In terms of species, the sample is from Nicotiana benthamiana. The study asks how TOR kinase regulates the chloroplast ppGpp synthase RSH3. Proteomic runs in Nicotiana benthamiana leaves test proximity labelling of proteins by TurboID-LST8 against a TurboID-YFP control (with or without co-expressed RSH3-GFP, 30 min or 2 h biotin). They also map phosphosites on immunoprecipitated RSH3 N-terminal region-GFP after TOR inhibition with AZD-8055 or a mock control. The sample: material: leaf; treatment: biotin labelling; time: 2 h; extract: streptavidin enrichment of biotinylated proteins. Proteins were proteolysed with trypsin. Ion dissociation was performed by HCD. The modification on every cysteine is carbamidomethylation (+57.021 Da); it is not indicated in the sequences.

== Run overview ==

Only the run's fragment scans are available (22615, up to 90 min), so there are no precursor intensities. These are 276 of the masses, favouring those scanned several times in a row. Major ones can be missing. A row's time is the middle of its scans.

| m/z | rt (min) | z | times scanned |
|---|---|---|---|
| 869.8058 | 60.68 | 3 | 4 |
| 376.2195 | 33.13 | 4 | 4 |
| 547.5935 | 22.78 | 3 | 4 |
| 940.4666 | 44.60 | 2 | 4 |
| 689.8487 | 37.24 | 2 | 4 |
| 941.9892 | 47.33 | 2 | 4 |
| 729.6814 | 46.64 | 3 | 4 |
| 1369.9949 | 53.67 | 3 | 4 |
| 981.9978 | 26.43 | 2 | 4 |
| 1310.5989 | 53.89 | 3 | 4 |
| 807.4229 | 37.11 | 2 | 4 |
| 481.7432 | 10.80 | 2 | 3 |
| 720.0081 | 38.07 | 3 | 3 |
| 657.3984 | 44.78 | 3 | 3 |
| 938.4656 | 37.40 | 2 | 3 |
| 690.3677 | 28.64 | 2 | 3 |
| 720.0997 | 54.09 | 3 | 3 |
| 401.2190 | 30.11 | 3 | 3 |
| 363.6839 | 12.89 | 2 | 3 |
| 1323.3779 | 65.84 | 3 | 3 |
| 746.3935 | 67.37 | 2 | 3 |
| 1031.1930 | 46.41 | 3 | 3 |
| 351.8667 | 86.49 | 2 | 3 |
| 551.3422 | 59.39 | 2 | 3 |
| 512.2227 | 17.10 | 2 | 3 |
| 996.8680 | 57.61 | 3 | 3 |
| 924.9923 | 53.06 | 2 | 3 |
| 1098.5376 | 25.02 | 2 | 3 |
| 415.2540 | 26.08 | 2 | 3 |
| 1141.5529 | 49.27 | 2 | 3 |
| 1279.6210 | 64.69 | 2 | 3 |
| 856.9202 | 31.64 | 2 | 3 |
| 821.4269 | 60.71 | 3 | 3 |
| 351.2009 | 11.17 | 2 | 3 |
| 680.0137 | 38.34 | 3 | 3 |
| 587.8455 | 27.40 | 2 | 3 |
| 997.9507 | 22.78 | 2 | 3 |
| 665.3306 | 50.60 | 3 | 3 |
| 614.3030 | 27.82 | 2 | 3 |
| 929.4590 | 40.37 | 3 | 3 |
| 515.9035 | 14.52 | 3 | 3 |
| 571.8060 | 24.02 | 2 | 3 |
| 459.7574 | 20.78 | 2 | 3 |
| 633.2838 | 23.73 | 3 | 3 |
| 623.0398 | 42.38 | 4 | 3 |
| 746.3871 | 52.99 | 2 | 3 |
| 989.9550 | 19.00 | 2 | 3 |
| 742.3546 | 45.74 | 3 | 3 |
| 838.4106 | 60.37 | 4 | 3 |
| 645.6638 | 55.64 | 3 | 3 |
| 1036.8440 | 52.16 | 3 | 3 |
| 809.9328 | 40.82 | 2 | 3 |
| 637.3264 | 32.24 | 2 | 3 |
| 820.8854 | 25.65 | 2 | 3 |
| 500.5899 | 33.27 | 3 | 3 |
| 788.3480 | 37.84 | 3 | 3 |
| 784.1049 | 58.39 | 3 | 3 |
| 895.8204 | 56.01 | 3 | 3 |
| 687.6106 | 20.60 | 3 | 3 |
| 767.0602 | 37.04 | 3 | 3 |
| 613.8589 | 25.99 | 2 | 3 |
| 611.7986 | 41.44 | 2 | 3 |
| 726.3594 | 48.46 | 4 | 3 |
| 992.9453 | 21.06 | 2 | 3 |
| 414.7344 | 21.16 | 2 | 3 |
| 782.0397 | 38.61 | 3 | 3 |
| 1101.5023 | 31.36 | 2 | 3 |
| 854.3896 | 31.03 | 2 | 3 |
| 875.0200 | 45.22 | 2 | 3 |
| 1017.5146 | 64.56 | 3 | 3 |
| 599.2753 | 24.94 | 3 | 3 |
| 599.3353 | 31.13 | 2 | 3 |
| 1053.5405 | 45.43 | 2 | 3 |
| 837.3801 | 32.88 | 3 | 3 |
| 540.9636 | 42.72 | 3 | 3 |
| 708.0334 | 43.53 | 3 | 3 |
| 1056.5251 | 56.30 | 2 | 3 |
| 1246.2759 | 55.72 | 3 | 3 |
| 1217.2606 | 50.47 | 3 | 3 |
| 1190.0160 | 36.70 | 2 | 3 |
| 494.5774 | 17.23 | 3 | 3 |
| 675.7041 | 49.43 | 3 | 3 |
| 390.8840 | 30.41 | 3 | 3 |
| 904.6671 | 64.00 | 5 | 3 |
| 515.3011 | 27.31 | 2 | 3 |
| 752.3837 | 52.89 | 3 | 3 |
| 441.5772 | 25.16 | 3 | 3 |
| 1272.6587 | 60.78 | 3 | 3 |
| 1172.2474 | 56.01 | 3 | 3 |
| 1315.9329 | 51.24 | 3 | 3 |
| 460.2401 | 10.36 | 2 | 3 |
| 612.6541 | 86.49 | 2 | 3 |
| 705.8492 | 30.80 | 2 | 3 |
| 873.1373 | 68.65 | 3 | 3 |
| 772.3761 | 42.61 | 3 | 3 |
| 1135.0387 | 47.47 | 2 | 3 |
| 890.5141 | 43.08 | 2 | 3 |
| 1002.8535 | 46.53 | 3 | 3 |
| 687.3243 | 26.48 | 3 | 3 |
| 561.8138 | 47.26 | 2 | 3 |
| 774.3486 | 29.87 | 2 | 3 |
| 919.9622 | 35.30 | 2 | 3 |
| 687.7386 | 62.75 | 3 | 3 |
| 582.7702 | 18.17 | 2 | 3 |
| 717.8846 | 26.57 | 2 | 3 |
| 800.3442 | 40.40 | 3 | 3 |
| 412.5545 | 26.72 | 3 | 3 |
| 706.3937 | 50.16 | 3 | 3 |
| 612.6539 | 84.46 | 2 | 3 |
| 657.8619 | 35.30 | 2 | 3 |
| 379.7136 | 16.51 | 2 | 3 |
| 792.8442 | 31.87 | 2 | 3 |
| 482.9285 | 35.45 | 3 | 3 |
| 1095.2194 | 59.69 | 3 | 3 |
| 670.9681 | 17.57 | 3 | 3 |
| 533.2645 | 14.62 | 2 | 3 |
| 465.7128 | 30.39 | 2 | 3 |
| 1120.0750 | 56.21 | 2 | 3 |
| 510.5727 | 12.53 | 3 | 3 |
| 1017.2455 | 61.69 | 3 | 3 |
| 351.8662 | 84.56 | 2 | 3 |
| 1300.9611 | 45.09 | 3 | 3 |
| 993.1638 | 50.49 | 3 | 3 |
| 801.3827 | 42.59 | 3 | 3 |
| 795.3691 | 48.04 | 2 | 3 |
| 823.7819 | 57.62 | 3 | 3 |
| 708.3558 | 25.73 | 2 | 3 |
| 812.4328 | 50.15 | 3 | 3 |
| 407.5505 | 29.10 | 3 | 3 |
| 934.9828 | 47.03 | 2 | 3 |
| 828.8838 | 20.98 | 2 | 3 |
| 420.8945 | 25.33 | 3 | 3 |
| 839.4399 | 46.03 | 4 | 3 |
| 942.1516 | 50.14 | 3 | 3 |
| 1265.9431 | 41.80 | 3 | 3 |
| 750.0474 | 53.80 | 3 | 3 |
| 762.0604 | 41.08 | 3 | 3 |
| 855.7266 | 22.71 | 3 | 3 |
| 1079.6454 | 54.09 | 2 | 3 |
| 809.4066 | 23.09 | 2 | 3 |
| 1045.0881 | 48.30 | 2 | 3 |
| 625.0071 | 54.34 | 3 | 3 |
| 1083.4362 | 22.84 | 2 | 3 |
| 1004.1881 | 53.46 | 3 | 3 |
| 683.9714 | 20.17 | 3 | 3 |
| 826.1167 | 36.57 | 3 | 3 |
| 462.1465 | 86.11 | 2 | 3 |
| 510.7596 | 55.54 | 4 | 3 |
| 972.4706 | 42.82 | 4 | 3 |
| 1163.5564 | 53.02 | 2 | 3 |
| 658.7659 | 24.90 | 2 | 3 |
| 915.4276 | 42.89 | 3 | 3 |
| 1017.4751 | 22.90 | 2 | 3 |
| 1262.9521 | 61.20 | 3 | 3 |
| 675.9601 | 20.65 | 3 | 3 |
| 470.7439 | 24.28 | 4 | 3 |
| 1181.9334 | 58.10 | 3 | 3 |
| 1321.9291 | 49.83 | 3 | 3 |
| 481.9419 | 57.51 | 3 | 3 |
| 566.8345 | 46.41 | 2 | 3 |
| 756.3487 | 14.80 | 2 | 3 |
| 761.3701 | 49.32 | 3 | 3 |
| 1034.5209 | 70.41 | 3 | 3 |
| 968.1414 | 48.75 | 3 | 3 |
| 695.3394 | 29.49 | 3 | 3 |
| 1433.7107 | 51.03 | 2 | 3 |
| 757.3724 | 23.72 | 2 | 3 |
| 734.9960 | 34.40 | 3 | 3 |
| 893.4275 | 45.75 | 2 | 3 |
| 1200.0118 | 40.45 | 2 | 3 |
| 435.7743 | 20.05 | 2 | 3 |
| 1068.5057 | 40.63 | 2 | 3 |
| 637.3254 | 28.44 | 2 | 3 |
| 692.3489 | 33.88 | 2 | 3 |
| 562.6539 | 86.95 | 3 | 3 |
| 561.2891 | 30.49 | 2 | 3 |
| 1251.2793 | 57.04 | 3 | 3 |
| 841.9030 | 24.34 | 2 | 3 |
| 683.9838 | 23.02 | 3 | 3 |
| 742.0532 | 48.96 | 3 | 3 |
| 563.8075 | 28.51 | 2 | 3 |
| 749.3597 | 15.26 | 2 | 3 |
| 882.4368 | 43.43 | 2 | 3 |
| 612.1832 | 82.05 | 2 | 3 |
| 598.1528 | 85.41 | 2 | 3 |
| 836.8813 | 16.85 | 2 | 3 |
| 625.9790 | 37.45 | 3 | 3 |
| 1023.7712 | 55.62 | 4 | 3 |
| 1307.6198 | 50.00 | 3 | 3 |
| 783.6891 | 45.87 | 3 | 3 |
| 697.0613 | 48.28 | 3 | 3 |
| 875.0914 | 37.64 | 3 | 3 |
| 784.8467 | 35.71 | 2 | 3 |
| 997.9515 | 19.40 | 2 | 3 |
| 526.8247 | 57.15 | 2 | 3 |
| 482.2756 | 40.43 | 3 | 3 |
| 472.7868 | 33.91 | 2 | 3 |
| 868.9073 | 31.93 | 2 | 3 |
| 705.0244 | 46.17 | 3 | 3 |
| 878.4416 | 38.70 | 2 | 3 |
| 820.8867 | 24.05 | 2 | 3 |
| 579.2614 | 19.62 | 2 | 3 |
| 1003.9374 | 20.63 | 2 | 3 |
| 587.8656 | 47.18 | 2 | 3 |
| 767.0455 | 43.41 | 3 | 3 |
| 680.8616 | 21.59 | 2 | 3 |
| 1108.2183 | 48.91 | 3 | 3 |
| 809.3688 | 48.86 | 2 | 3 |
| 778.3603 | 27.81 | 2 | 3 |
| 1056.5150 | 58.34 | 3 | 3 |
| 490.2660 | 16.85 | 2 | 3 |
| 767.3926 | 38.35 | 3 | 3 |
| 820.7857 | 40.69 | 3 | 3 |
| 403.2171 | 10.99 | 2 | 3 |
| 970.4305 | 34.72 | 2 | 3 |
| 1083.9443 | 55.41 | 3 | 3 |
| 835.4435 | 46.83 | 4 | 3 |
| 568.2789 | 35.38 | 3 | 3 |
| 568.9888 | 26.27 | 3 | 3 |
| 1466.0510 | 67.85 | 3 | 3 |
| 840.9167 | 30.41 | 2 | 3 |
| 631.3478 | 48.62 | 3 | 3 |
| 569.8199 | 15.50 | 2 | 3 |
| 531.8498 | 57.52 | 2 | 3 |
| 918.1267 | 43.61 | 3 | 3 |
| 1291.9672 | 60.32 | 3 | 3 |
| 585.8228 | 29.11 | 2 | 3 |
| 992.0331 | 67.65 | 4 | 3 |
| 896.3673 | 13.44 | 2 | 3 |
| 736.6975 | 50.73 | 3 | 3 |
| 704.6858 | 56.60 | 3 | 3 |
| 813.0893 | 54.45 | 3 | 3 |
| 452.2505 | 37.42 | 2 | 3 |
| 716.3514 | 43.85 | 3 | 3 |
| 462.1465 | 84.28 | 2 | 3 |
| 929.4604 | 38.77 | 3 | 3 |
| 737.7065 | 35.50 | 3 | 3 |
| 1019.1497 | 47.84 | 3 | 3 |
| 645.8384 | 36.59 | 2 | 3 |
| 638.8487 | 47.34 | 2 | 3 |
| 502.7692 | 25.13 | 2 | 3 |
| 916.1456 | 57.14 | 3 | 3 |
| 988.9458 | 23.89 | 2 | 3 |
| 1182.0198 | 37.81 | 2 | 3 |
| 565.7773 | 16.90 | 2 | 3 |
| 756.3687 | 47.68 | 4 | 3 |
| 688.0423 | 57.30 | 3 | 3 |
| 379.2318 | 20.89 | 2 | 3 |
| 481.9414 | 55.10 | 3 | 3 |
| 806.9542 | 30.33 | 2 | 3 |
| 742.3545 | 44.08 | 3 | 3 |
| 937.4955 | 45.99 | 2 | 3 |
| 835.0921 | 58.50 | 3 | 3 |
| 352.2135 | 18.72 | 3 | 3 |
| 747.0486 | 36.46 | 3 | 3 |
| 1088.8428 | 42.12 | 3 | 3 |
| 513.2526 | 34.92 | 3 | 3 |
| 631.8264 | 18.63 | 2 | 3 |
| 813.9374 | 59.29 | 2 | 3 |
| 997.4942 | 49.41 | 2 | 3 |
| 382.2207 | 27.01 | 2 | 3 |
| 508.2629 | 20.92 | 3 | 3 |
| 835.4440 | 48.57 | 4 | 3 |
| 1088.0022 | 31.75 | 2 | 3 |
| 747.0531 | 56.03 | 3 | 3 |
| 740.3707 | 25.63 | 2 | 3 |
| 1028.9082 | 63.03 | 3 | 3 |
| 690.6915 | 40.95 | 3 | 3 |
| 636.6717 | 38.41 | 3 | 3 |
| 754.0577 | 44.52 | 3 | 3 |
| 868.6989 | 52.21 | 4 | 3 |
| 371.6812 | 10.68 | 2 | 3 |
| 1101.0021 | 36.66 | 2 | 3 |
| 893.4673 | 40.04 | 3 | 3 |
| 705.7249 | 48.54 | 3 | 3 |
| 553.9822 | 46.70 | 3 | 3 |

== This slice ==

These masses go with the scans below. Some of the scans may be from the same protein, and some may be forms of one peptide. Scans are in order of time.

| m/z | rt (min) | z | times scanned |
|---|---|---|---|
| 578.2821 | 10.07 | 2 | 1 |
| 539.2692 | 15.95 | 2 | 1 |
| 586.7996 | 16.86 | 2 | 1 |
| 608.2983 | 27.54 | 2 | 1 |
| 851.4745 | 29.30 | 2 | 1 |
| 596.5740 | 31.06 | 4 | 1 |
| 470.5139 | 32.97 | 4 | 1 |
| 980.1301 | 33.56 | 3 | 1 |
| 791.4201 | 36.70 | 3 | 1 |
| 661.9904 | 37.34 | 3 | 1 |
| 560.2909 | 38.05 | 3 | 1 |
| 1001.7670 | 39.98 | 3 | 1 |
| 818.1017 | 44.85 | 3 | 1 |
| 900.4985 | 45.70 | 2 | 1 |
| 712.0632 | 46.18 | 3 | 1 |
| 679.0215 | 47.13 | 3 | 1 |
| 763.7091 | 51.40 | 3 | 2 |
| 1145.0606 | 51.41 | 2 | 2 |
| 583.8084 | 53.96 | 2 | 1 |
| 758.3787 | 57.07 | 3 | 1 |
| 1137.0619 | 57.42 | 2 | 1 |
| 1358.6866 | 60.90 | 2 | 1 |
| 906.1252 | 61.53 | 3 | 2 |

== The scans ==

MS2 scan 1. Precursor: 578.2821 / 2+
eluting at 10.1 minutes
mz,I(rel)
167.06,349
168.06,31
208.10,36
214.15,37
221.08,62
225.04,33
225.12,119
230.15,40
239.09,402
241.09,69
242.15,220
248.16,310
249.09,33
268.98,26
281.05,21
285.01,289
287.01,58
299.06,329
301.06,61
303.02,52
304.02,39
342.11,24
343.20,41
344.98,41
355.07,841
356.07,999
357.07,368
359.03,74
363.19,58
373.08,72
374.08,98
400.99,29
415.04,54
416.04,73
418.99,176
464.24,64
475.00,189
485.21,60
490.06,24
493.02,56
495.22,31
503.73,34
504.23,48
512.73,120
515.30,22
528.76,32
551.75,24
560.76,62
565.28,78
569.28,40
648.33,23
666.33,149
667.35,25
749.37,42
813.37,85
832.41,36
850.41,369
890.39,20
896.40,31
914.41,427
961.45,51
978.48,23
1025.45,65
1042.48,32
Possible identities: {"IQTM[Oxidation]TTTDTK": "very strong, 99%"}
From: 4-hydroxy-3-methylbut-2-en-1-yl diphosphate synthase (ferredoxin), chloroplastic (LOC107796388, A0A1S4ADE2, Nicotiana tabacum)
What each peak is:
mz,ion
248.16,y2
363.19,y3
464.24,y4
565.28,y5
666.33,y6
813.37,y7
914.41,y8
1042.48,y9
242.15,b2
343.20,b3
230.15,y2-H2O
648.33,y6-H2O
749.37,y7-CH4SO
850.41,y8-CH4SO
896.40,y8-H2O
978.48,y9-CH4SO
1025.45,y9-NH3
512.73,y9-H2O++
225.12,b2-NH3
890.39,b8-H2O
214.15,a2
569.28,p-H2O++

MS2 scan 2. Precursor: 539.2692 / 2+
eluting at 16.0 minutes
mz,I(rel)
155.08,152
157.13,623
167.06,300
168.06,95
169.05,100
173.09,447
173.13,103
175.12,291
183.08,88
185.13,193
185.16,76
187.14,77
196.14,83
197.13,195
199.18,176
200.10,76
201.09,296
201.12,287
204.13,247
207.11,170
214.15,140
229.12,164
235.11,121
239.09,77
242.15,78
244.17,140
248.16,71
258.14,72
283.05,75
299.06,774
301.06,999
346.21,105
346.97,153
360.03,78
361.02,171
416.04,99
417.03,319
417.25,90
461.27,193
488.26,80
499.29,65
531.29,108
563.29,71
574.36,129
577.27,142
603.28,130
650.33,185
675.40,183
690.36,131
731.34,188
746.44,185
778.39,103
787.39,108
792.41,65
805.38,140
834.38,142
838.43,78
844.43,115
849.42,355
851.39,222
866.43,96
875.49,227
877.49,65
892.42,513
Possible identities: {"VEAQSWTTR": "strong, 85%"}
From: Probable sugar phosphate/phosphate translocator At1g12500 (LOC104217314, A0A1U7VLJ4, Nicotiana sylvestris)
What each peak is:
mz,ion
175.12,y1
563.29,y4
650.33,y5
778.39,y6
849.42,y7
229.12,b2
201.12,a2

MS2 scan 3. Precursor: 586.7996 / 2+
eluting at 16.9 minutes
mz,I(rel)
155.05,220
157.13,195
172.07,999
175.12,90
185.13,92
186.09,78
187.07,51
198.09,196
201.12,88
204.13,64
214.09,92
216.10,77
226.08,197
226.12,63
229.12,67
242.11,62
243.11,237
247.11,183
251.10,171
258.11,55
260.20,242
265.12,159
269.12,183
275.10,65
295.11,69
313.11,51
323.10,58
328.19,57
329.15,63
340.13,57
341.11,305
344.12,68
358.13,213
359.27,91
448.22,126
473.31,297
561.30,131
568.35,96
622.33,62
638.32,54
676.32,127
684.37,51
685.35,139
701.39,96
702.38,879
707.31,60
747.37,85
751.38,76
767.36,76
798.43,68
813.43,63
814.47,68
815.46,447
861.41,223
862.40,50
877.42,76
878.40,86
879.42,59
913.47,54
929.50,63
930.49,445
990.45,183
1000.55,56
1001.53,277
Possible identities: {"GNADINN[Deamidated]NVLK": "moderate, 65%", "GNADIN[Deamidated]NNVLK": "very weak, 25%", "GNADINNN[Deamidated]VLK": "very weak, 10%"}
From: Glycine cleavage system P protein (LOC107783010, A0A1S3Z4R3, Nicotiana tabacum)
What each peak is for the leading candidate:
mz,ion
260.20,y2
359.27,y3
473.31,y4
702.38,y6
815.46,y7
930.49,y8
1001.53,y9
172.07,b2
243.11,b3
358.13,b4
685.35,y6-NH3
155.05,b2-NH3
226.08,b3-NH3
340.13,b4-H2O
341.11,b4-NH3
186.09,int(NA)
187.07,int(AD)
201.12,int(DI-CO)
229.12,int(DI)
329.15,int(N[Deamidated]NV)
344.12,int(NN[Deamidated]N)

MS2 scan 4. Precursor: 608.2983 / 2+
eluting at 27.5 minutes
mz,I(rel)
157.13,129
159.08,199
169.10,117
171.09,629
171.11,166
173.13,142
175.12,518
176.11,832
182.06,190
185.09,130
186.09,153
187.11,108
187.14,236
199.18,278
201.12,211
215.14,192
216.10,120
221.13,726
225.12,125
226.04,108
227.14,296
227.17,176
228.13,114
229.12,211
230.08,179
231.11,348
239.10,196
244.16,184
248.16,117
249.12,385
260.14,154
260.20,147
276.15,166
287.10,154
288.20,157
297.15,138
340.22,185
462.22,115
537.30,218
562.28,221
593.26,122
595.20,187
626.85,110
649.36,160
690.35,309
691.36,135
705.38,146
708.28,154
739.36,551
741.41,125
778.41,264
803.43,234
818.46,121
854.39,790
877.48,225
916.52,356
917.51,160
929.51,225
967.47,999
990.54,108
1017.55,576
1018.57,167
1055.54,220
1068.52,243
Possible identities: {"FTLDSDNYIK": "very strong, 99%"}
From: Acireductone dioxygenase (LOC104220069, A0A1U7VS35, Nicotiana sylvestris)
What each peak is:
mz,ion
260.20,y2
537.30,y4
739.36,y6
854.39,y7
967.47,y8
1068.52,y9
249.12,b2
231.11,b2-H2O
221.13,a2

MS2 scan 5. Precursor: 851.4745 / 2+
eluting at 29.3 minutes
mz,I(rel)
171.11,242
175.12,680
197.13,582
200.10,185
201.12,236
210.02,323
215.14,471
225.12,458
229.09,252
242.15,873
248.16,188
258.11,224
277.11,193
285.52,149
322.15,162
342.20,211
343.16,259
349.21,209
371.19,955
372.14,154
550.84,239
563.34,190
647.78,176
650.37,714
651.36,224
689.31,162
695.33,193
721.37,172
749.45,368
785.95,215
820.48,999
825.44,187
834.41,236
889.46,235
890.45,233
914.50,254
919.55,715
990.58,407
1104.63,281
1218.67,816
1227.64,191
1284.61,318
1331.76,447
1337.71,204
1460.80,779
Possible identities: {"LQELNNAVAVSTLTTK": "very strong, 99%"}
From: a variant or close relative of E1 ubiquitin-activating enzyme (LOC104249942, A0A1U7Z1K3, Nicotiana sylvestris)
What each peak is:
mz,ion
248.16,y2
349.21,y3
563.34,y5
650.37,y6
749.45,y7
820.48,y8
919.55,y9
990.58,y10
1104.63,y11
1218.67,y12
1331.76,y13
1460.80,y14
242.15,b2
371.19,b3
225.12,b2-NH3
695.33,b6-NH3
171.11,int(AV)
197.13,int(TL-H2O)
215.14,int(TL)
229.09,int(NN)
258.11,int(QE)

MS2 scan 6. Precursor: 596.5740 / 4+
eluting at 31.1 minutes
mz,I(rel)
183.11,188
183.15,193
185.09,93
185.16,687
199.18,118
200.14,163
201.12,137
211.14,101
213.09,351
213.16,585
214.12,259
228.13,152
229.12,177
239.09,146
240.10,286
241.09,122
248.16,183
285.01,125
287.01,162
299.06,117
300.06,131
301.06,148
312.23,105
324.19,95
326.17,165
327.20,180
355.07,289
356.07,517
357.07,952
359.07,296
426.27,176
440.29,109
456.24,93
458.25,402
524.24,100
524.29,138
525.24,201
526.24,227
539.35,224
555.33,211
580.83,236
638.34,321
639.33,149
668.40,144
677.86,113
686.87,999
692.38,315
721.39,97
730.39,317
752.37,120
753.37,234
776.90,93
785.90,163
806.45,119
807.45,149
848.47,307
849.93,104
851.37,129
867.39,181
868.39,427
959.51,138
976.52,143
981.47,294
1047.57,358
Possible identities: {"VLVNIEQQSPDIAQGVHGHLTK": "very strong, 99%"}
From: S-adenosylmethionine synthase 1 (SAMS1, Q9M7K8, Nicotiana tabacum) (or a close relative)
What each peak is:
mz,ion
248.16,y2
555.33,y5
692.38,y6
848.47,y8
1047.57,y10
524.29,y10++
580.83,y11++
638.34,y12++
686.87,y13++
458.25,y13+++
730.39,y14++
213.16,b2
312.23,b3
426.27,b4
539.35,b5
668.40,b6
959.51,y9-NH3
677.86,y13-H2O++
721.39,y14-H2O++
785.90,y15-NH3++
849.93,y16-NH3++
185.16,a2
185.09,int(SP)
200.14,int(NI-CO)
201.12,int(DI-CO)
213.09,int(PD)
214.12,int(VN)
228.13,int(NI)
229.12,int(DI)
326.17,int(PDI)
327.20,int(LVN)
440.29,int(LVNI)
456.24,int(VNIE)

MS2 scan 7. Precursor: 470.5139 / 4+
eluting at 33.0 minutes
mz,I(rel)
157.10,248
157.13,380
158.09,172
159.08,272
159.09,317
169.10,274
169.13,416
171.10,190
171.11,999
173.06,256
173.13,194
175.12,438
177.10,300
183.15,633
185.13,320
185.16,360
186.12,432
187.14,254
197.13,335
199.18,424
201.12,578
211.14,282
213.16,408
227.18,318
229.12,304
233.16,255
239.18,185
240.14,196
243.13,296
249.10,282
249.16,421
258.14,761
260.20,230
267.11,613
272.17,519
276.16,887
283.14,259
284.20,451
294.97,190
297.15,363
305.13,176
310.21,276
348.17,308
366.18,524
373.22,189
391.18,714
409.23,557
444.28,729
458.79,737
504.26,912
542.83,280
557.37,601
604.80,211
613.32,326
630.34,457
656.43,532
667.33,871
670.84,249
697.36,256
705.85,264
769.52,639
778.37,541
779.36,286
Possible identities: {"EHVIKPVIPAQYLDEK": "very strong, 99%"}
From: a variant or close relative of S-adenosylmethionine synthase 1 (SAMS1, Q9M7K8, Nicotiana tabacum)
What each peak is:
mz,ion
276.16,y2
391.18,y3
504.26,y4
667.33,y5
267.11,b2
366.18,b3
240.14,b4++
458.79,b8++
542.83,b10++
258.14,y2-H2O
778.37,y6-NH3
249.10,b2-H2O
348.17,b3-H2O
297.15,int(PAQ)
310.21,int(PVI)

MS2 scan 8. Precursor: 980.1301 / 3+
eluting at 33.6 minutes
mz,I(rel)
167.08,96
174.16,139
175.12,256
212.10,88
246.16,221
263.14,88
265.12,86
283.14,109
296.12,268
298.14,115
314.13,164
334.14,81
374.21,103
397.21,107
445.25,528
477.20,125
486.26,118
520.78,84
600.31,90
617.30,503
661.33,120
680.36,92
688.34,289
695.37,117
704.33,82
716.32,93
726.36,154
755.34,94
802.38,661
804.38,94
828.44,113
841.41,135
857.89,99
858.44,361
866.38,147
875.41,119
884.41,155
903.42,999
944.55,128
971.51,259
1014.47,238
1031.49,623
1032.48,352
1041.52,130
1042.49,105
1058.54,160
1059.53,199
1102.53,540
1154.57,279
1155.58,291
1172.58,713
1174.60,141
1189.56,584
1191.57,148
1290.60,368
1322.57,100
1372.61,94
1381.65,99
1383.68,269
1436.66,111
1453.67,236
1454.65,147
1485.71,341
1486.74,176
Possible identities: {"IPAEVNAYLSNPSEYTSAQTNAGDAQAR": "very strong, 99%"}
From: a variant or close relative of E1 ubiquitin-activating enzyme (LOC104249942, A0A1U7Z1K3, Nicotiana sylvestris)
What each peak is:
mz,ion
175.12,y1
246.16,y2
374.21,y3
445.25,y4
617.30,y6
688.34,y7
802.38,y8
903.42,y9
1031.49,y10
1102.53,y11
1189.56,y12
1290.60,y13
1453.67,y14
695.37,b7
858.44,b8
971.51,b9
1058.54,b10
1172.58,b11
1485.71,b14
1014.47,y10-NH3
1436.66,y14-NH3
1032.48,y20-NH3++
841.41,b8-NH3
1041.52,b10-NH3
1154.57,b11-H2O
1155.58,b11-NH3
212.10,int(NP)
265.12,int(YT)
296.12,int(PSE-H2O)
298.14,int(PAE)
314.13,int(PSE)
397.21,int(PAEV)
477.20,int(PSEY)
1059.53,b10 isotope

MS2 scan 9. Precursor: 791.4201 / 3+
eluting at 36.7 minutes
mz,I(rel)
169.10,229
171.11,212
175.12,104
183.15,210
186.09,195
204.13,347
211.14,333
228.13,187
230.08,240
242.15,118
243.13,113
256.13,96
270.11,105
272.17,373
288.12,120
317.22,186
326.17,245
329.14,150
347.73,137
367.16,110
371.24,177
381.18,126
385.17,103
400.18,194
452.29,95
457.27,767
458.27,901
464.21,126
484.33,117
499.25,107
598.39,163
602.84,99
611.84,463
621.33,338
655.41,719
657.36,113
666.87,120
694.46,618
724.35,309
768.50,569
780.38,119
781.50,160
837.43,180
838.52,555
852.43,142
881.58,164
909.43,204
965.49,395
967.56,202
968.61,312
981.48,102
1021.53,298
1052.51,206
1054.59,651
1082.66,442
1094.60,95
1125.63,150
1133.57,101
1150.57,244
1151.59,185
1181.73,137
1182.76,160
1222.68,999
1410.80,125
Possible identities: {"ANPGPETIELQPASEGSPLLVPR": "very strong, 99%"}
From: 4-hydroxy-3-methylbut-2-en-1-yl diphosphate synthase (ferredoxin), chloroplastic (LOC107796388, A0A1S4ADE2, Nicotiana tabacum)
What each peak is:
mz,ion
175.12,y1
272.17,y2
371.24,y3
484.33,y4
694.46,y6
347.73,y6++
781.50,y7
838.52,y8
967.56,y9
1054.59,y10
1125.63,y11
1222.68,y12
611.84,y12++
186.09,b2
780.38,b8
909.43,b9
1150.57,b11
602.84,y12-H2O++
666.87,y13-H2O++
256.13,int(PAS)
270.11,int(ASE-H2O)
288.12,int(ASE)
381.18,int(PGPE)
385.17,int(GPET)
457.27,int(TIEL)

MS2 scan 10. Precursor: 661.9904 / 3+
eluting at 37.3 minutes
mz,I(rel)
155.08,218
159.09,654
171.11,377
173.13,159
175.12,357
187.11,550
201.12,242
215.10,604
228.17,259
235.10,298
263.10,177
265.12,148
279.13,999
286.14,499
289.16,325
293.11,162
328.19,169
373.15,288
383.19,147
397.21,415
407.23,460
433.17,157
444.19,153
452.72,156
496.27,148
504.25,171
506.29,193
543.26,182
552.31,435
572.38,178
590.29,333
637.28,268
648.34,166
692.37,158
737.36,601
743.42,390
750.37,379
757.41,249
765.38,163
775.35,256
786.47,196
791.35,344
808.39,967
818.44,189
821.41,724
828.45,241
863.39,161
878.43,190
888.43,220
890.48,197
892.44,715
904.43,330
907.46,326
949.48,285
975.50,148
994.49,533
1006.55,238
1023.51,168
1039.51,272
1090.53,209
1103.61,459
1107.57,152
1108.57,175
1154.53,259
Possible identities: {"GAPHPPSM[Oxidation]LMADAWVKPY": "moderate, 65%", "GAPHPPSMLM[Oxidation]ADAWVKPY": "very weak, 15%"}
From: Glycine cleavage system P protein (LOC107783010, A0A1S3Z4R3, Nicotiana tabacum)
What each peak is for the leading candidate:
mz,ion
279.13,y2
407.23,y3
506.29,y4
692.37,y5
878.43,y7
949.48,y8
791.35,b8
904.43,b9
452.72,b9++
159.09,Imm-W

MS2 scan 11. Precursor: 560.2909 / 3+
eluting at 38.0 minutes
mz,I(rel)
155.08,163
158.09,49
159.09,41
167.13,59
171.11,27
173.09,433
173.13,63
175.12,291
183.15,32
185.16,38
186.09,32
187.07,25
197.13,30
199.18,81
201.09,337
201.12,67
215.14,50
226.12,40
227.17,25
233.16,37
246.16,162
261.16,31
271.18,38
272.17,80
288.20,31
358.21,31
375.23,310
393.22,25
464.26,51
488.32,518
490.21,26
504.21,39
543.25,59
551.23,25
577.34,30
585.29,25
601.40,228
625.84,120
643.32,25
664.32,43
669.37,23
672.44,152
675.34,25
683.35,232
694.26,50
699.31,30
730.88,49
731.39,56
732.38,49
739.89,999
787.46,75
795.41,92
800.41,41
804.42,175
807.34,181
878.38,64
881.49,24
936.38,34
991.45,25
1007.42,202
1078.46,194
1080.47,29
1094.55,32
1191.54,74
Possible identities: {"AELDRFCDALISIR": "very strong, 99%"}
From: Glycine cleavage system P protein (LOC107783010, A0A1S3Z4R3, Nicotiana tabacum)
What each peak is:
mz,ion
175.12,y1
288.20,y2
375.23,y3
488.32,y4
601.40,y5
672.44,y6
787.46,y7
625.84,y10++
683.35,y11++
739.89,y12++
804.42,y13++
201.09,b2
585.29,b5
1007.42,b8
504.21,b8++
1078.46,b9
1191.54,b10
158.09,y1-NH3
271.18,y2-NH3
358.21,y3-NH3
730.88,y12-H2O++
795.41,y13-H2O++
173.09,a2
173.13,int(IS-CO)
187.07,int(DA)
199.18,int(LI-CO)
201.12,int(IS)
227.17,int(LI)
731.39,y12-H2O++ isotope

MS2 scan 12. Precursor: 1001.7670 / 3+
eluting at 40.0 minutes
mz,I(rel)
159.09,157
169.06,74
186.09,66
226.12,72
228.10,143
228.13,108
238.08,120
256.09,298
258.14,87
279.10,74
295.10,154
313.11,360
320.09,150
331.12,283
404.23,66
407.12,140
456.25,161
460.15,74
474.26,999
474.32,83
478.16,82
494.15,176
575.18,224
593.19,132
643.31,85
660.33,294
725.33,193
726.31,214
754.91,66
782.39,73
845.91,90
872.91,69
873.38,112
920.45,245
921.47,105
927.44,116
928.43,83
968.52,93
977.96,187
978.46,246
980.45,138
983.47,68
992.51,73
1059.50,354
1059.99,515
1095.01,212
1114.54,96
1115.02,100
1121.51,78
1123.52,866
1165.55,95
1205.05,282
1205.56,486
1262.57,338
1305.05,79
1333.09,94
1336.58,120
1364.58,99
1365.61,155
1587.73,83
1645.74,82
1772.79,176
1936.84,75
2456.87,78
Possible identities: {"GSSGGMDYGAYTYENLEREPYWPTEK with an M+3 precursor": "strong, 90%"}
From: GDP-mannose 3,5-epimerase 1-like (LOC104217072, A0A1U7VUE1, Nicotiana sylvestris)
What each peak is:
mz,ion
474.26,y4
660.33,y5
920.45,y7
845.91,y13++
927.44,y14++
977.96,y15++
1059.50,y16++
1095.01,y17++
1123.52,y18++
1205.05,y19++
1262.57,y20++
258.14,y2-H2O
456.25,y4-H2O
643.31,y5-NH3
1114.54,y18-H2O++
1115.02,y18-NH3++
228.13,int(NL)
279.10,int(DY)
159.09,Imm-W
978.46,y15++ isotope

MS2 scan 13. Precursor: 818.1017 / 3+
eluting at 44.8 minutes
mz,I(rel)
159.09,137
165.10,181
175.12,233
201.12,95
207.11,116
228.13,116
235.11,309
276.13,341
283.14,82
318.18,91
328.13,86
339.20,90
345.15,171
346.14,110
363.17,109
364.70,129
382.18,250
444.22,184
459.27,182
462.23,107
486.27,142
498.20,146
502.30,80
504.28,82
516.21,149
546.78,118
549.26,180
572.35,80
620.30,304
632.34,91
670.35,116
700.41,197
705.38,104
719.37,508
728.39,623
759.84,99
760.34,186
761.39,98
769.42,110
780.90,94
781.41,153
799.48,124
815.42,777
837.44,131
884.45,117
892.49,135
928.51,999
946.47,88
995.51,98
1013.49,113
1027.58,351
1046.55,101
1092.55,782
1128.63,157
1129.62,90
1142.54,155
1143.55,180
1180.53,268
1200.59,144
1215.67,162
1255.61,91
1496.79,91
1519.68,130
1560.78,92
Possible identities: {"FQSVVAFLPTM[Oxidation]STVLSPEVVER": "very strong, 99%"}
From: ATP synthase subunit gamma (LOC104216179, A0A1U7VDR5, Nicotiana sylvestris)
What each peak is:
mz,ion
175.12,y1
502.30,y4
728.39,y6
364.70,y6++
815.42,y7
928.51,y8
1027.58,y9
1128.63,y10
1215.67,y11
1560.78,y14
780.90,y14++
837.44,y15++
276.13,b2
363.17,b3
462.23,b4
632.34,b6
892.49,b8
1496.79,y14-CH4SO
345.15,b3-H2O
346.14,b3-NH3
444.22,b4-H2O
761.39,b7-H2O
201.12,int(TV)
318.18,int(VAF)
781.41,y14++ isotope
Probably mixed in: IRGIDDVDEEFNDLVVASEASR, 3+, precursor 817.07. Ions: y5 549.26, y6 620.30, b6 670.35, y7 719.37, b7 769.42, b9 1013.49, y10 1046.55

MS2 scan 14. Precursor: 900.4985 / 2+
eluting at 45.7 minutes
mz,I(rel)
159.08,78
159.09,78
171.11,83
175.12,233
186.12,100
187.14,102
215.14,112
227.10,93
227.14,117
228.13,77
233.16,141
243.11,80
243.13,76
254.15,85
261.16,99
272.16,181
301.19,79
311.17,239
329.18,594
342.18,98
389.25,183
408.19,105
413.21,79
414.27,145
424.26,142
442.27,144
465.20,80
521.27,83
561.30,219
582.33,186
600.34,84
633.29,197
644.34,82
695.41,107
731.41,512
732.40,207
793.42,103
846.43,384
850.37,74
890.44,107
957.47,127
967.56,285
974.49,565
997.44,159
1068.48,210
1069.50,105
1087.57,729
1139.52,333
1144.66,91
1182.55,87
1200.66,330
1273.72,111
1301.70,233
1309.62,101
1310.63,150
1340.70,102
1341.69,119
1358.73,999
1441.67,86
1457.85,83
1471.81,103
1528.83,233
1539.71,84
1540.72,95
Possible identities: {"SAIGIGTLLQDGLGDTIR": "very strong, 99%"}
From: 4-hydroxy-3-methylbut-2-en-1-yl diphosphate synthase (ferredoxin), chloroplastic (LOC107796388, A0A1S4ADE2, Nicotiana tabacum)
What each peak is:
mz,ion
175.12,y1
389.25,y3
561.30,y5
731.41,y7
846.43,y8
974.49,y9
1087.57,y10
1200.66,y11
1301.70,y12
1358.73,y13
1471.81,y14
1528.83,y15
159.08,b2
272.16,b3
329.18,b4
442.27,b5
600.34,b7
957.47,y9-NH3
1341.69,y13-NH3
254.15,b3-H2O
311.17,b4-H2O
424.26,b5-H2O
582.33,b7-H2O
695.41,b8-H2O
301.19,a4
414.27,a5
171.11,int(IG)
187.14,int(TL-CO)
215.14,int(TL)
228.13,int(GIG)

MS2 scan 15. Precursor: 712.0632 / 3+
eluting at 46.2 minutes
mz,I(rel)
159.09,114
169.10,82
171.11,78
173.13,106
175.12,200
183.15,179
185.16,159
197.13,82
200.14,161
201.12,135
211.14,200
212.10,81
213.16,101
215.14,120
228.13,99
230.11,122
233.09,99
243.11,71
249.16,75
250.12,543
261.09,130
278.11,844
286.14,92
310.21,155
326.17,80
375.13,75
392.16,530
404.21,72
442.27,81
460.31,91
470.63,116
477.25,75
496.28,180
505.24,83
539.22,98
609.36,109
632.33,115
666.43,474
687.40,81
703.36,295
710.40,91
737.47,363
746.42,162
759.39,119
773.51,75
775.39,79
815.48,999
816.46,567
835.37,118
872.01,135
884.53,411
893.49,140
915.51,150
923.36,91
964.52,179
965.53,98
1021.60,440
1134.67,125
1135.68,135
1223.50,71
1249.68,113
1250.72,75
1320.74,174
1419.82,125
Possible identities: {"NYNIPLVADIHFAPPIALR": "very strong, 99%"}
From: 4-hydroxy-3-methylbut-2-en-1-yl diphosphate synthase (ferredoxin), chloroplastic (LOC107796388, A0A1S4ADE2, Nicotiana tabacum)
What each peak is:
mz,ion
175.12,y1
666.43,y6
737.47,y7
884.53,y8
1021.60,y9
1134.67,y10
1249.68,y11
1320.74,y12
1419.82,y13
710.40,y13++
815.48,y15++
872.01,y16++
278.11,b2
392.16,b3
505.24,b4
261.09,b2-NH3
375.13,b3-NH3
250.12,a2
169.10,int(AP)
171.11,int(VA)
183.15,int(IP-CO)
185.16,int(LV-CO)
200.14,int(NI-CO)
211.14,int(IP)
213.16,int(LV)
228.13,int(NI)
286.14,int(VAD)
310.21,int(PLV)
496.28,int(PLVAD)
609.36,int(PLVADI)
1135.68,y10 isotope

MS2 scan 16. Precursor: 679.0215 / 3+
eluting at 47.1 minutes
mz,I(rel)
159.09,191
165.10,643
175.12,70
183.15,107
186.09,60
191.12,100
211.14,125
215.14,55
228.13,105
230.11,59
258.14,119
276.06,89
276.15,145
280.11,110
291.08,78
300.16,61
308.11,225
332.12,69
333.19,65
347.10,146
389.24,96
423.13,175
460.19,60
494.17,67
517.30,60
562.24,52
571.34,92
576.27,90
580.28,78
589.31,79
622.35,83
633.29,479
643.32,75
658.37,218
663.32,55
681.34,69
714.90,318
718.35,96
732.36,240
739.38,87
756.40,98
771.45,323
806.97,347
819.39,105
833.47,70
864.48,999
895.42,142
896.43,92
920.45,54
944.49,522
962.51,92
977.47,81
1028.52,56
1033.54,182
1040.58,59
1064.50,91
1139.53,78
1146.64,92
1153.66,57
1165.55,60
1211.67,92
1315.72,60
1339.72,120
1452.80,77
Possible identities: {"FCDALISIREEIAQIEK": "very strong, 99%"}
From: Glycine cleavage system P protein (LOC107783010, A0A1S3Z4R3, Nicotiana tabacum)
What each peak is:
mz,ion
276.15,y2
389.24,y3
517.30,y4
1315.72,y11
658.37,y11++
714.90,y12++
771.45,y13++
806.97,y14++
864.48,y15++
944.49,y16++
308.11,b2
423.13,b3
494.17,b4
920.45,b8
258.14,y2-H2O
1211.67,y10-NH3
280.11,a2
276.06,int(CD)
300.16,int(DAL)
347.10,int(CDA)
460.19,int(CDAL)
Probably mixed in: INTQWLLTSGTTEANAWK, 3+, precursor 678.68. Ions: b2 228.13, y2 333.19, b5 643.32, y6 718.35, b6 756.40, y7 819.39, y9 977.47, y10 1064.50, y11 1165.55

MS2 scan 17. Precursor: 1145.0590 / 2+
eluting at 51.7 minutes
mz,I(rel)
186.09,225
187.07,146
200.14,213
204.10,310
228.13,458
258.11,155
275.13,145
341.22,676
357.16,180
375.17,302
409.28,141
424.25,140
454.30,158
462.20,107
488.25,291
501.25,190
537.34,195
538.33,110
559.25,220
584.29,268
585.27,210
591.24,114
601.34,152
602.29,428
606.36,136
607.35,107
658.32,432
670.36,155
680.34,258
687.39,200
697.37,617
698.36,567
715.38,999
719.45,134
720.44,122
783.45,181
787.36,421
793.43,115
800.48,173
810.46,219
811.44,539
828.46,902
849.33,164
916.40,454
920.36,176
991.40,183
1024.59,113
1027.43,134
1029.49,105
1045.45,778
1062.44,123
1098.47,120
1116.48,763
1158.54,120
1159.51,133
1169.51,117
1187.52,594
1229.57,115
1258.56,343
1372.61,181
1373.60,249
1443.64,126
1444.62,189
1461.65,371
Possible identities: {"NLICTLLPVSQM[Oxidation]VEEEAAANA": "strong, 90%"}
From: Glycine cleavage system P protein (LOC107783010, A0A1S3Z4R3, Nicotiana tabacum)
What each peak is:
mz,ion
204.10,y2
275.13,y3
1461.65,y14
228.13,b2
341.22,b3
501.25,b4
602.29,b5
715.38,b6
828.46,b7
1024.59,b9
186.09,y2-H2O
187.07,y2-NH3
258.11,y3-NH3
1443.64,y14-H2O
1444.62,y14-NH3
584.29,b5-H2O
585.27,b5-NH3
697.37,b6-H2O
698.36,b6-NH3
810.46,b7-H2O
811.44,b7-NH3
200.14,a2
687.39,a6
357.16,int(ICT-H2O)
375.17,int(ICT)
462.20,int(VSQM[Oxidation])
488.25,int(LICT)
559.25,int(PVSQM[Oxidation])
658.32,int(PVSQM[Oxidation]V)

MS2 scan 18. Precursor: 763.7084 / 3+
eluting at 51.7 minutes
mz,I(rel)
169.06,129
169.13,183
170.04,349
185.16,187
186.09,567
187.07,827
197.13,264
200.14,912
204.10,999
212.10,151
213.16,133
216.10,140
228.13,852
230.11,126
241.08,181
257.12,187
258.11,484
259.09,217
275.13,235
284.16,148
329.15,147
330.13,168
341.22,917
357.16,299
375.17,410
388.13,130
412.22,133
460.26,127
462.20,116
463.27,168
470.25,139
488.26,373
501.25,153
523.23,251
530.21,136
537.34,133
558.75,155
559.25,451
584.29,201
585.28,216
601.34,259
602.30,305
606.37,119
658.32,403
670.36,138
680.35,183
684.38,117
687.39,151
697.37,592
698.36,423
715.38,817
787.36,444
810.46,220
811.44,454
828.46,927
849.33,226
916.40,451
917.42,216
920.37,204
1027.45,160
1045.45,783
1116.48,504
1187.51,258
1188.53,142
The same neutral mass as scan 17, in a different charge state and at about the same time. Recurring here: that scan's b2, b3, b4, b5, b6, b7, y2 and y3.
Possible identities: {"NLICTLLPVSQM[Oxidation]VEEEAAANA": "strong, 90%"}
From: Glycine cleavage system P protein (LOC107783010, A0A1S3Z4R3, Nicotiana tabacum)
What each peak is:
mz,ion
204.10,y2
275.13,y3
228.13,b2
341.22,b3
501.25,b4
602.30,b5
715.38,b6
828.46,b7
186.09,y2-H2O
187.07,y2-NH3
257.12,y3-H2O
258.11,y3-NH3
329.15,y4-NH3
584.29,b5-H2O
697.37,b6-H2O
810.46,b7-H2O
811.44,b7-NH3
200.14,a2
687.39,a6
169.13,int(PV-CO)
197.13,int(PV)
216.10,int(SQ)
241.08,int(EE-H2O)
259.09,int(EE)
284.16,int(PVS)
330.13,int(EEA)
357.16,int(ICT-H2O)
375.17,int(ICT)
388.13,int(EEE)
412.22,int(PVSQ)
462.20,int(VSQM[Oxidation])
488.26,int(LICT)
559.25,int(PVSQM[Oxidation])
658.32,int(PVSQM[Oxidation]V)

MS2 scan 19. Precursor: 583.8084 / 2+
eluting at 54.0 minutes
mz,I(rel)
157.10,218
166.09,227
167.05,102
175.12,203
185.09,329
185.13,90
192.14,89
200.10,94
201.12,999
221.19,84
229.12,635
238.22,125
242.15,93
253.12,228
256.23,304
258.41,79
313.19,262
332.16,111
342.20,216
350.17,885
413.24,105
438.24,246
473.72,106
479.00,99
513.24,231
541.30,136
Possible identities: {"DLLAQLYPSF": "very strong, 99%"}
From: Photosystem I P700 chlorophyll a apoprotein A1 (psaA, Q3C1H8, Nicotiana sylvestris)
What each peak is:
mz,ion
166.09,y1
253.12,y2
350.17,y3
513.24,y4
229.12,b2
342.20,b3
413.24,b4
541.30,b5
332.16,y3-H2O
201.12,a2
157.10,int(PS-CO)
185.09,int(PS)
185.13,int(LA)
200.10,int(AQ)
242.15,int(QL)
313.19,int(LAQ)

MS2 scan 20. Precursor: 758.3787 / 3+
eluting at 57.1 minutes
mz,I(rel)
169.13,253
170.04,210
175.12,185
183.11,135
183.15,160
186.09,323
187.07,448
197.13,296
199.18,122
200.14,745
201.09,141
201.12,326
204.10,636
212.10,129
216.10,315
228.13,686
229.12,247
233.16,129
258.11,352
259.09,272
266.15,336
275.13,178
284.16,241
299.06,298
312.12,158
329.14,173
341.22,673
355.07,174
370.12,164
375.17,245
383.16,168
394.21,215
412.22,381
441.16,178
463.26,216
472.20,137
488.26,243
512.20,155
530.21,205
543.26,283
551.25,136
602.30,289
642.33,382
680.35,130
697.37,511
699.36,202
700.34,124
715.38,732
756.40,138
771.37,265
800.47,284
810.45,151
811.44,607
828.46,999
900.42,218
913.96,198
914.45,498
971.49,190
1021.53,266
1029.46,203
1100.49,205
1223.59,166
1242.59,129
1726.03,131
Compared with scan 18, this peptide measures about 15.99 Da lighter. Recurring here: that scan's b2, b3, b5, b6, b7, y2 and y3.
Possible identities: {"NLICTLLPVSQMVEEEAAANA": "strong, 90%"}
From: Glycine cleavage system P protein (LOC107783010, A0A1S3Z4R3, Nicotiana tabacum)
What each peak is:
mz,ion
204.10,y2
275.13,y3
228.13,b2
341.22,b3
602.30,b5
715.38,b6
828.46,b7
186.09,y2-H2O
187.07,y2-NH3
258.11,y3-NH3
329.14,y4-NH3
697.37,b6-H2O
810.45,b7-H2O
811.44,b7-NH3
200.14,a2
800.47,a7
266.15,int(PVS-H2O)
284.16,int(PVS)
375.17,int(ICT)
412.22,int(PVSQ)
488.26,int(LICT)
543.26,int(PVSQM)
642.33,int(PVSQMV)

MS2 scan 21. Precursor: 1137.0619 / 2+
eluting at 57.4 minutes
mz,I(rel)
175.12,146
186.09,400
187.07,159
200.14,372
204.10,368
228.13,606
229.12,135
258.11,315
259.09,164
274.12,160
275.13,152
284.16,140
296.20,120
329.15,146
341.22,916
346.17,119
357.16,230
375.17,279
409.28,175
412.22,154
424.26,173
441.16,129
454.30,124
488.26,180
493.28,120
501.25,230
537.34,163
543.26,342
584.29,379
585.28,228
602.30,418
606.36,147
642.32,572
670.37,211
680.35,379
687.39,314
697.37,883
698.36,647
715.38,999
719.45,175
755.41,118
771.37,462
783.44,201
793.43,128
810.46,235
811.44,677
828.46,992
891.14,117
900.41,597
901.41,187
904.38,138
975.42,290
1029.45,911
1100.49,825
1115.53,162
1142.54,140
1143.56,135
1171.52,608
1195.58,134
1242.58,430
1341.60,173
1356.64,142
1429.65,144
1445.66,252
The same neutral mass as scan 20, in a different charge state and at about the same time. The peaks in common include scan 20's b2, b3, b5, b6, b7, y2 and y3.
Possible identities: {"NLICTLLPVSQMVEEEAAANA": "strong, 90%"}
From: Glycine cleavage system P protein (LOC107783010, A0A1S3Z4R3, Nicotiana tabacum)
What each peak is:
mz,ion
204.10,y2
275.13,y3
346.17,y4
1445.66,y14
228.13,b2
341.22,b3
501.25,b4
602.30,b5
715.38,b6
828.46,b7
186.09,y2-H2O
187.07,y2-NH3
258.11,y3-NH3
329.15,y4-NH3
584.29,b5-H2O
697.37,b6-H2O
698.36,b6-NH3
810.46,b7-H2O
811.44,b7-NH3
200.14,a2
687.39,a6
229.12,int(VE)
259.09,int(EE)
274.12,int(IC)
284.16,int(PVS)
357.16,int(ICT-H2O)
375.17,int(ICT)
412.22,int(PVSQ)
488.26,int(LICT)
543.26,int(PVSQM)
642.32,int(PVSQMV)

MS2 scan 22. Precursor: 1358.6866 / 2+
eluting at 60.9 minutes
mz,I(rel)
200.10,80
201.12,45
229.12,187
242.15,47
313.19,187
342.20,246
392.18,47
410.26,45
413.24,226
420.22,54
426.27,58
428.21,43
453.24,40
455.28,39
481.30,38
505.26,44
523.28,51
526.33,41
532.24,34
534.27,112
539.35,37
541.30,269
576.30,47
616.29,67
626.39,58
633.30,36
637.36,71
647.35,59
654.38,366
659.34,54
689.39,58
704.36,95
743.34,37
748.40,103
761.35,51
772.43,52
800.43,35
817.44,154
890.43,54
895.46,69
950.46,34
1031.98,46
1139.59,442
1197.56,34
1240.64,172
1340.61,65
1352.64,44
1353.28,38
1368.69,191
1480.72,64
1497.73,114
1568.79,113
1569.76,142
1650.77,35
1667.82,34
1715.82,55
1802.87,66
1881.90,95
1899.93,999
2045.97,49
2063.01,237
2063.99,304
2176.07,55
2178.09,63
Relative to scan 19, the neutral mass is about 1549.76 Da heavier. The peaks in common include scan 19's b2, b3, b4 and b5. Shifted by that mass: that scan's y1 to 1715.82 (y15 here), y2 to 1802.87 (y16 here), y3 to 1899.93 (y17 here), y4 to 2063.01 (y18 here).
Possible identities: {"DLLAQLYPSFAEGATPFFTLNWSK": "very strong, 99%"}
From: Photosystem I P700 chlorophyll a apoprotein A1 (psaA, Q3C1H8, Nicotiana sylvestris)
What each peak is:
mz,ion
420.22,y3
534.27,y4
647.35,y5
748.40,y6
895.46,y7
1139.59,y9
1240.64,y10
1368.69,y12
1497.73,y13
1568.79,y14
1715.82,y15
1802.87,y16
1899.93,y17
950.46,y17++
2063.01,y18
1031.98,y18++
2176.07,y19
229.12,b2
342.20,b3
413.24,b4
541.30,b5
654.38,b6
817.44,b7
1480.72,y13-NH3
1881.90,y17-H2O
2045.97,y18-NH3
523.28,b5-H2O
637.36,b6-NH3
800.43,b7-NH3
201.12,a2
626.39,a6
200.10,int(AQ)
242.15,int(QL)
313.19,int(LAQ)
426.27,int(LLAQ)
532.24,int(PSFAE)

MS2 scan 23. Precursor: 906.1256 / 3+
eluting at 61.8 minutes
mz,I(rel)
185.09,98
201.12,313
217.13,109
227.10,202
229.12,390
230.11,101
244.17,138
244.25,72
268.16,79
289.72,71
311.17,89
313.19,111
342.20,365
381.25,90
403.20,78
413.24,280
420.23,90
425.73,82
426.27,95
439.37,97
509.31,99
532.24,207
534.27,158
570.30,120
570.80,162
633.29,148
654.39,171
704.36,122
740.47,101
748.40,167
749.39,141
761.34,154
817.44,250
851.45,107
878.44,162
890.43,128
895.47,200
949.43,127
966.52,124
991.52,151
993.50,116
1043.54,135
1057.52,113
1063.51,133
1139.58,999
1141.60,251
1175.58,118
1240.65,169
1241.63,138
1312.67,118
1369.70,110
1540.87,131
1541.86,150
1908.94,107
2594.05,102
The same neutral mass as scan 22, at another charge. Shared peaks include that scan's b6, b7, y3, y4, y6, y7, y9 and y10.
Possible identities: {"DLLAQLYPSFAEGATPFFTLNWSK": "strong, 90%"}
From: Photosystem I P700 chlorophyll a apoprotein A1 (psaA, Q3C1H8, Nicotiana sylvestris)
What each peak is:
mz,ion
420.23,y3
534.27,y4
748.40,y6
895.47,y7
1139.58,y9
570.30,y9++
1240.65,y10
229.12,b2
342.20,b3
413.24,b4
654.39,b6
817.44,b7
403.20,y3-NH3
878.44,y7-NH3
201.12,a2
185.09,int(PS)
230.11,int(GAT)
313.19,int(LAQ)
426.27,int(LLAQ)
532.24,int(PSFAE)

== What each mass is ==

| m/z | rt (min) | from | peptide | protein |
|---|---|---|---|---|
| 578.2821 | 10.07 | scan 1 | IQTM[Oxidation]TTTDTK | 4-hydroxy-3-methylbut-2-en-1-yl diphosphate synthase (ferredoxin), chloroplastic (A0A1S4ADE2) |
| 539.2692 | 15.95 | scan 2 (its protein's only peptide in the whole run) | VEAQSWTTR | Probable sugar phosphate/phosphate translocator At1g12500 (A0A1U7VLJ4) (rests on one peptide) |
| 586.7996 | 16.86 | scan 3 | GNADINN[Deamidated]NVLK (site uncertain) | Glycine cleavage system P protein (A0A1S3Z4R3) |
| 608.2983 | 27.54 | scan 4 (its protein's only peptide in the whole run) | FTLDSDNYIK | Acireductone dioxygenase (A0A1U7VS35) (rests on one peptide) |
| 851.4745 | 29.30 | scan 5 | LQELNNAVAVSTLTTK | a variant or close relative of E1 ubiquitin-activating enzyme (A0A1U7Z1K3) |
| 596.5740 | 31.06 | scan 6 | VLVNIEQQSPDIAQGVHGHLTK | SAMS1 (or a close relative) |
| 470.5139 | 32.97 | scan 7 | EHVIKPVIPAQYLDEK | a variant or close relative of SAMS1 |
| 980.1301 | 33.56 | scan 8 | IPAEVNAYLSNPSEYTSAQTNAGDAQAR | a variant or close relative of E1 ubiquitin-activating enzyme (A0A1U7Z1K3) |
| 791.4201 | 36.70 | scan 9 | ANPGPETIELQPASEGSPLLVPR | 4-hydroxy-3-methylbut-2-en-1-yl diphosphate synthase (ferredoxin), chloroplastic (A0A1S4ADE2) |
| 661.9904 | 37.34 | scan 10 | GAPHPPSM[Oxidation]LMADAWVKPY (site uncertain) | Glycine cleavage system P protein (A0A1S3Z4R3) |
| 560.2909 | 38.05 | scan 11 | AELDRFCDALISIR | Glycine cleavage system P protein (A0A1S3Z4R3) |
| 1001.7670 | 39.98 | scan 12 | GSSGGMDYGAYTYENLEREPYWPTEK with an M+3 precursor | GDP-mannose 3,5-epimerase 1-like (A0A1U7VUE1) |
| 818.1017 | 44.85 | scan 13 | FQSVVAFLPTM[Oxidation]STVLSPEVVER | ATP synthase subunit gamma (A0A1U7VDR5) |
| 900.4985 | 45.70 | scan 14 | SAIGIGTLLQDGLGDTIR | 4-hydroxy-3-methylbut-2-en-1-yl diphosphate synthase (ferredoxin), chloroplastic (A0A1S4ADE2) |
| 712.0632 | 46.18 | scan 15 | NYNIPLVADIHFAPPIALR | 4-hydroxy-3-methylbut-2-en-1-yl diphosphate synthase (ferredoxin), chloroplastic (A0A1S4ADE2) |
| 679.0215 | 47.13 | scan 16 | FCDALISIREEIAQIEK | Glycine cleavage system P protein (A0A1S3Z4R3) |
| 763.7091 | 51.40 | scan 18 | NLICTLLPVSQM[Oxidation]VEEEAAANA | Glycine cleavage system P protein (A0A1S3Z4R3) |
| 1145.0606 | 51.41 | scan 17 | NLICTLLPVSQM[Oxidation]VEEEAAANA | Glycine cleavage system P protein (A0A1S3Z4R3) |
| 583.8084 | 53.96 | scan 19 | DLLAQLYPSF | psaA |
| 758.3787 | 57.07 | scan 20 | NLICTLLPVSQMVEEEAAANA | Glycine cleavage system P protein (A0A1S3Z4R3) |
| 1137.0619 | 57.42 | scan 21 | NLICTLLPVSQMVEEEAAANA | Glycine cleavage system P protein (A0A1S3Z4R3) |
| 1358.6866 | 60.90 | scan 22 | DLLAQLYPSFAEGATPFFTLNWSK | psaA |
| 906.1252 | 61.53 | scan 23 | DLLAQLYPSFAEGATPFFTLNWSK | psaA |

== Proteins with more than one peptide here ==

- Scans 1, 9, 14 and 15: 4 peptides of 4-hydroxy-3-methylbut-2-en-1-yl diphosphate synthase (ferredoxin), chloroplastic (LOC107796388, A0A1S4ADE2, Nicotiana tabacum). These scans cover residues 50-72, 105-114, 158-176 and 325-342 of its 740 residues.
- Scans 3, 10, 11, 16, 17, 18, 20 and 21: 5 peptides of Glycine cleavage system P protein (LOC107783010, A0A1S3Z4R3, Nicotiana tabacum). These scans cover residues 944-994 and 1026-1046 of its 1046 residues.
- Scans 5 and 8: 2 peptides of E1 ubiquitin-activating enzyme (LOC104249942, A0A1U7Z1K3, Nicotiana sylvestris) or of its close relatives.
- Scans 6 and 7: 2 peptides of S-adenosylmethionine synthase 1 (SAMS1, Q9M7K8, Nicotiana tabacum) or of its close relatives.
- Scans 19, 22 and 23: 2 peptides of Photosystem I P700 chlorophyll a apoprotein A1 (psaA, Q3C1H8, Nicotiana sylvestris). These scans cover residues 245-268 of its 750 residues.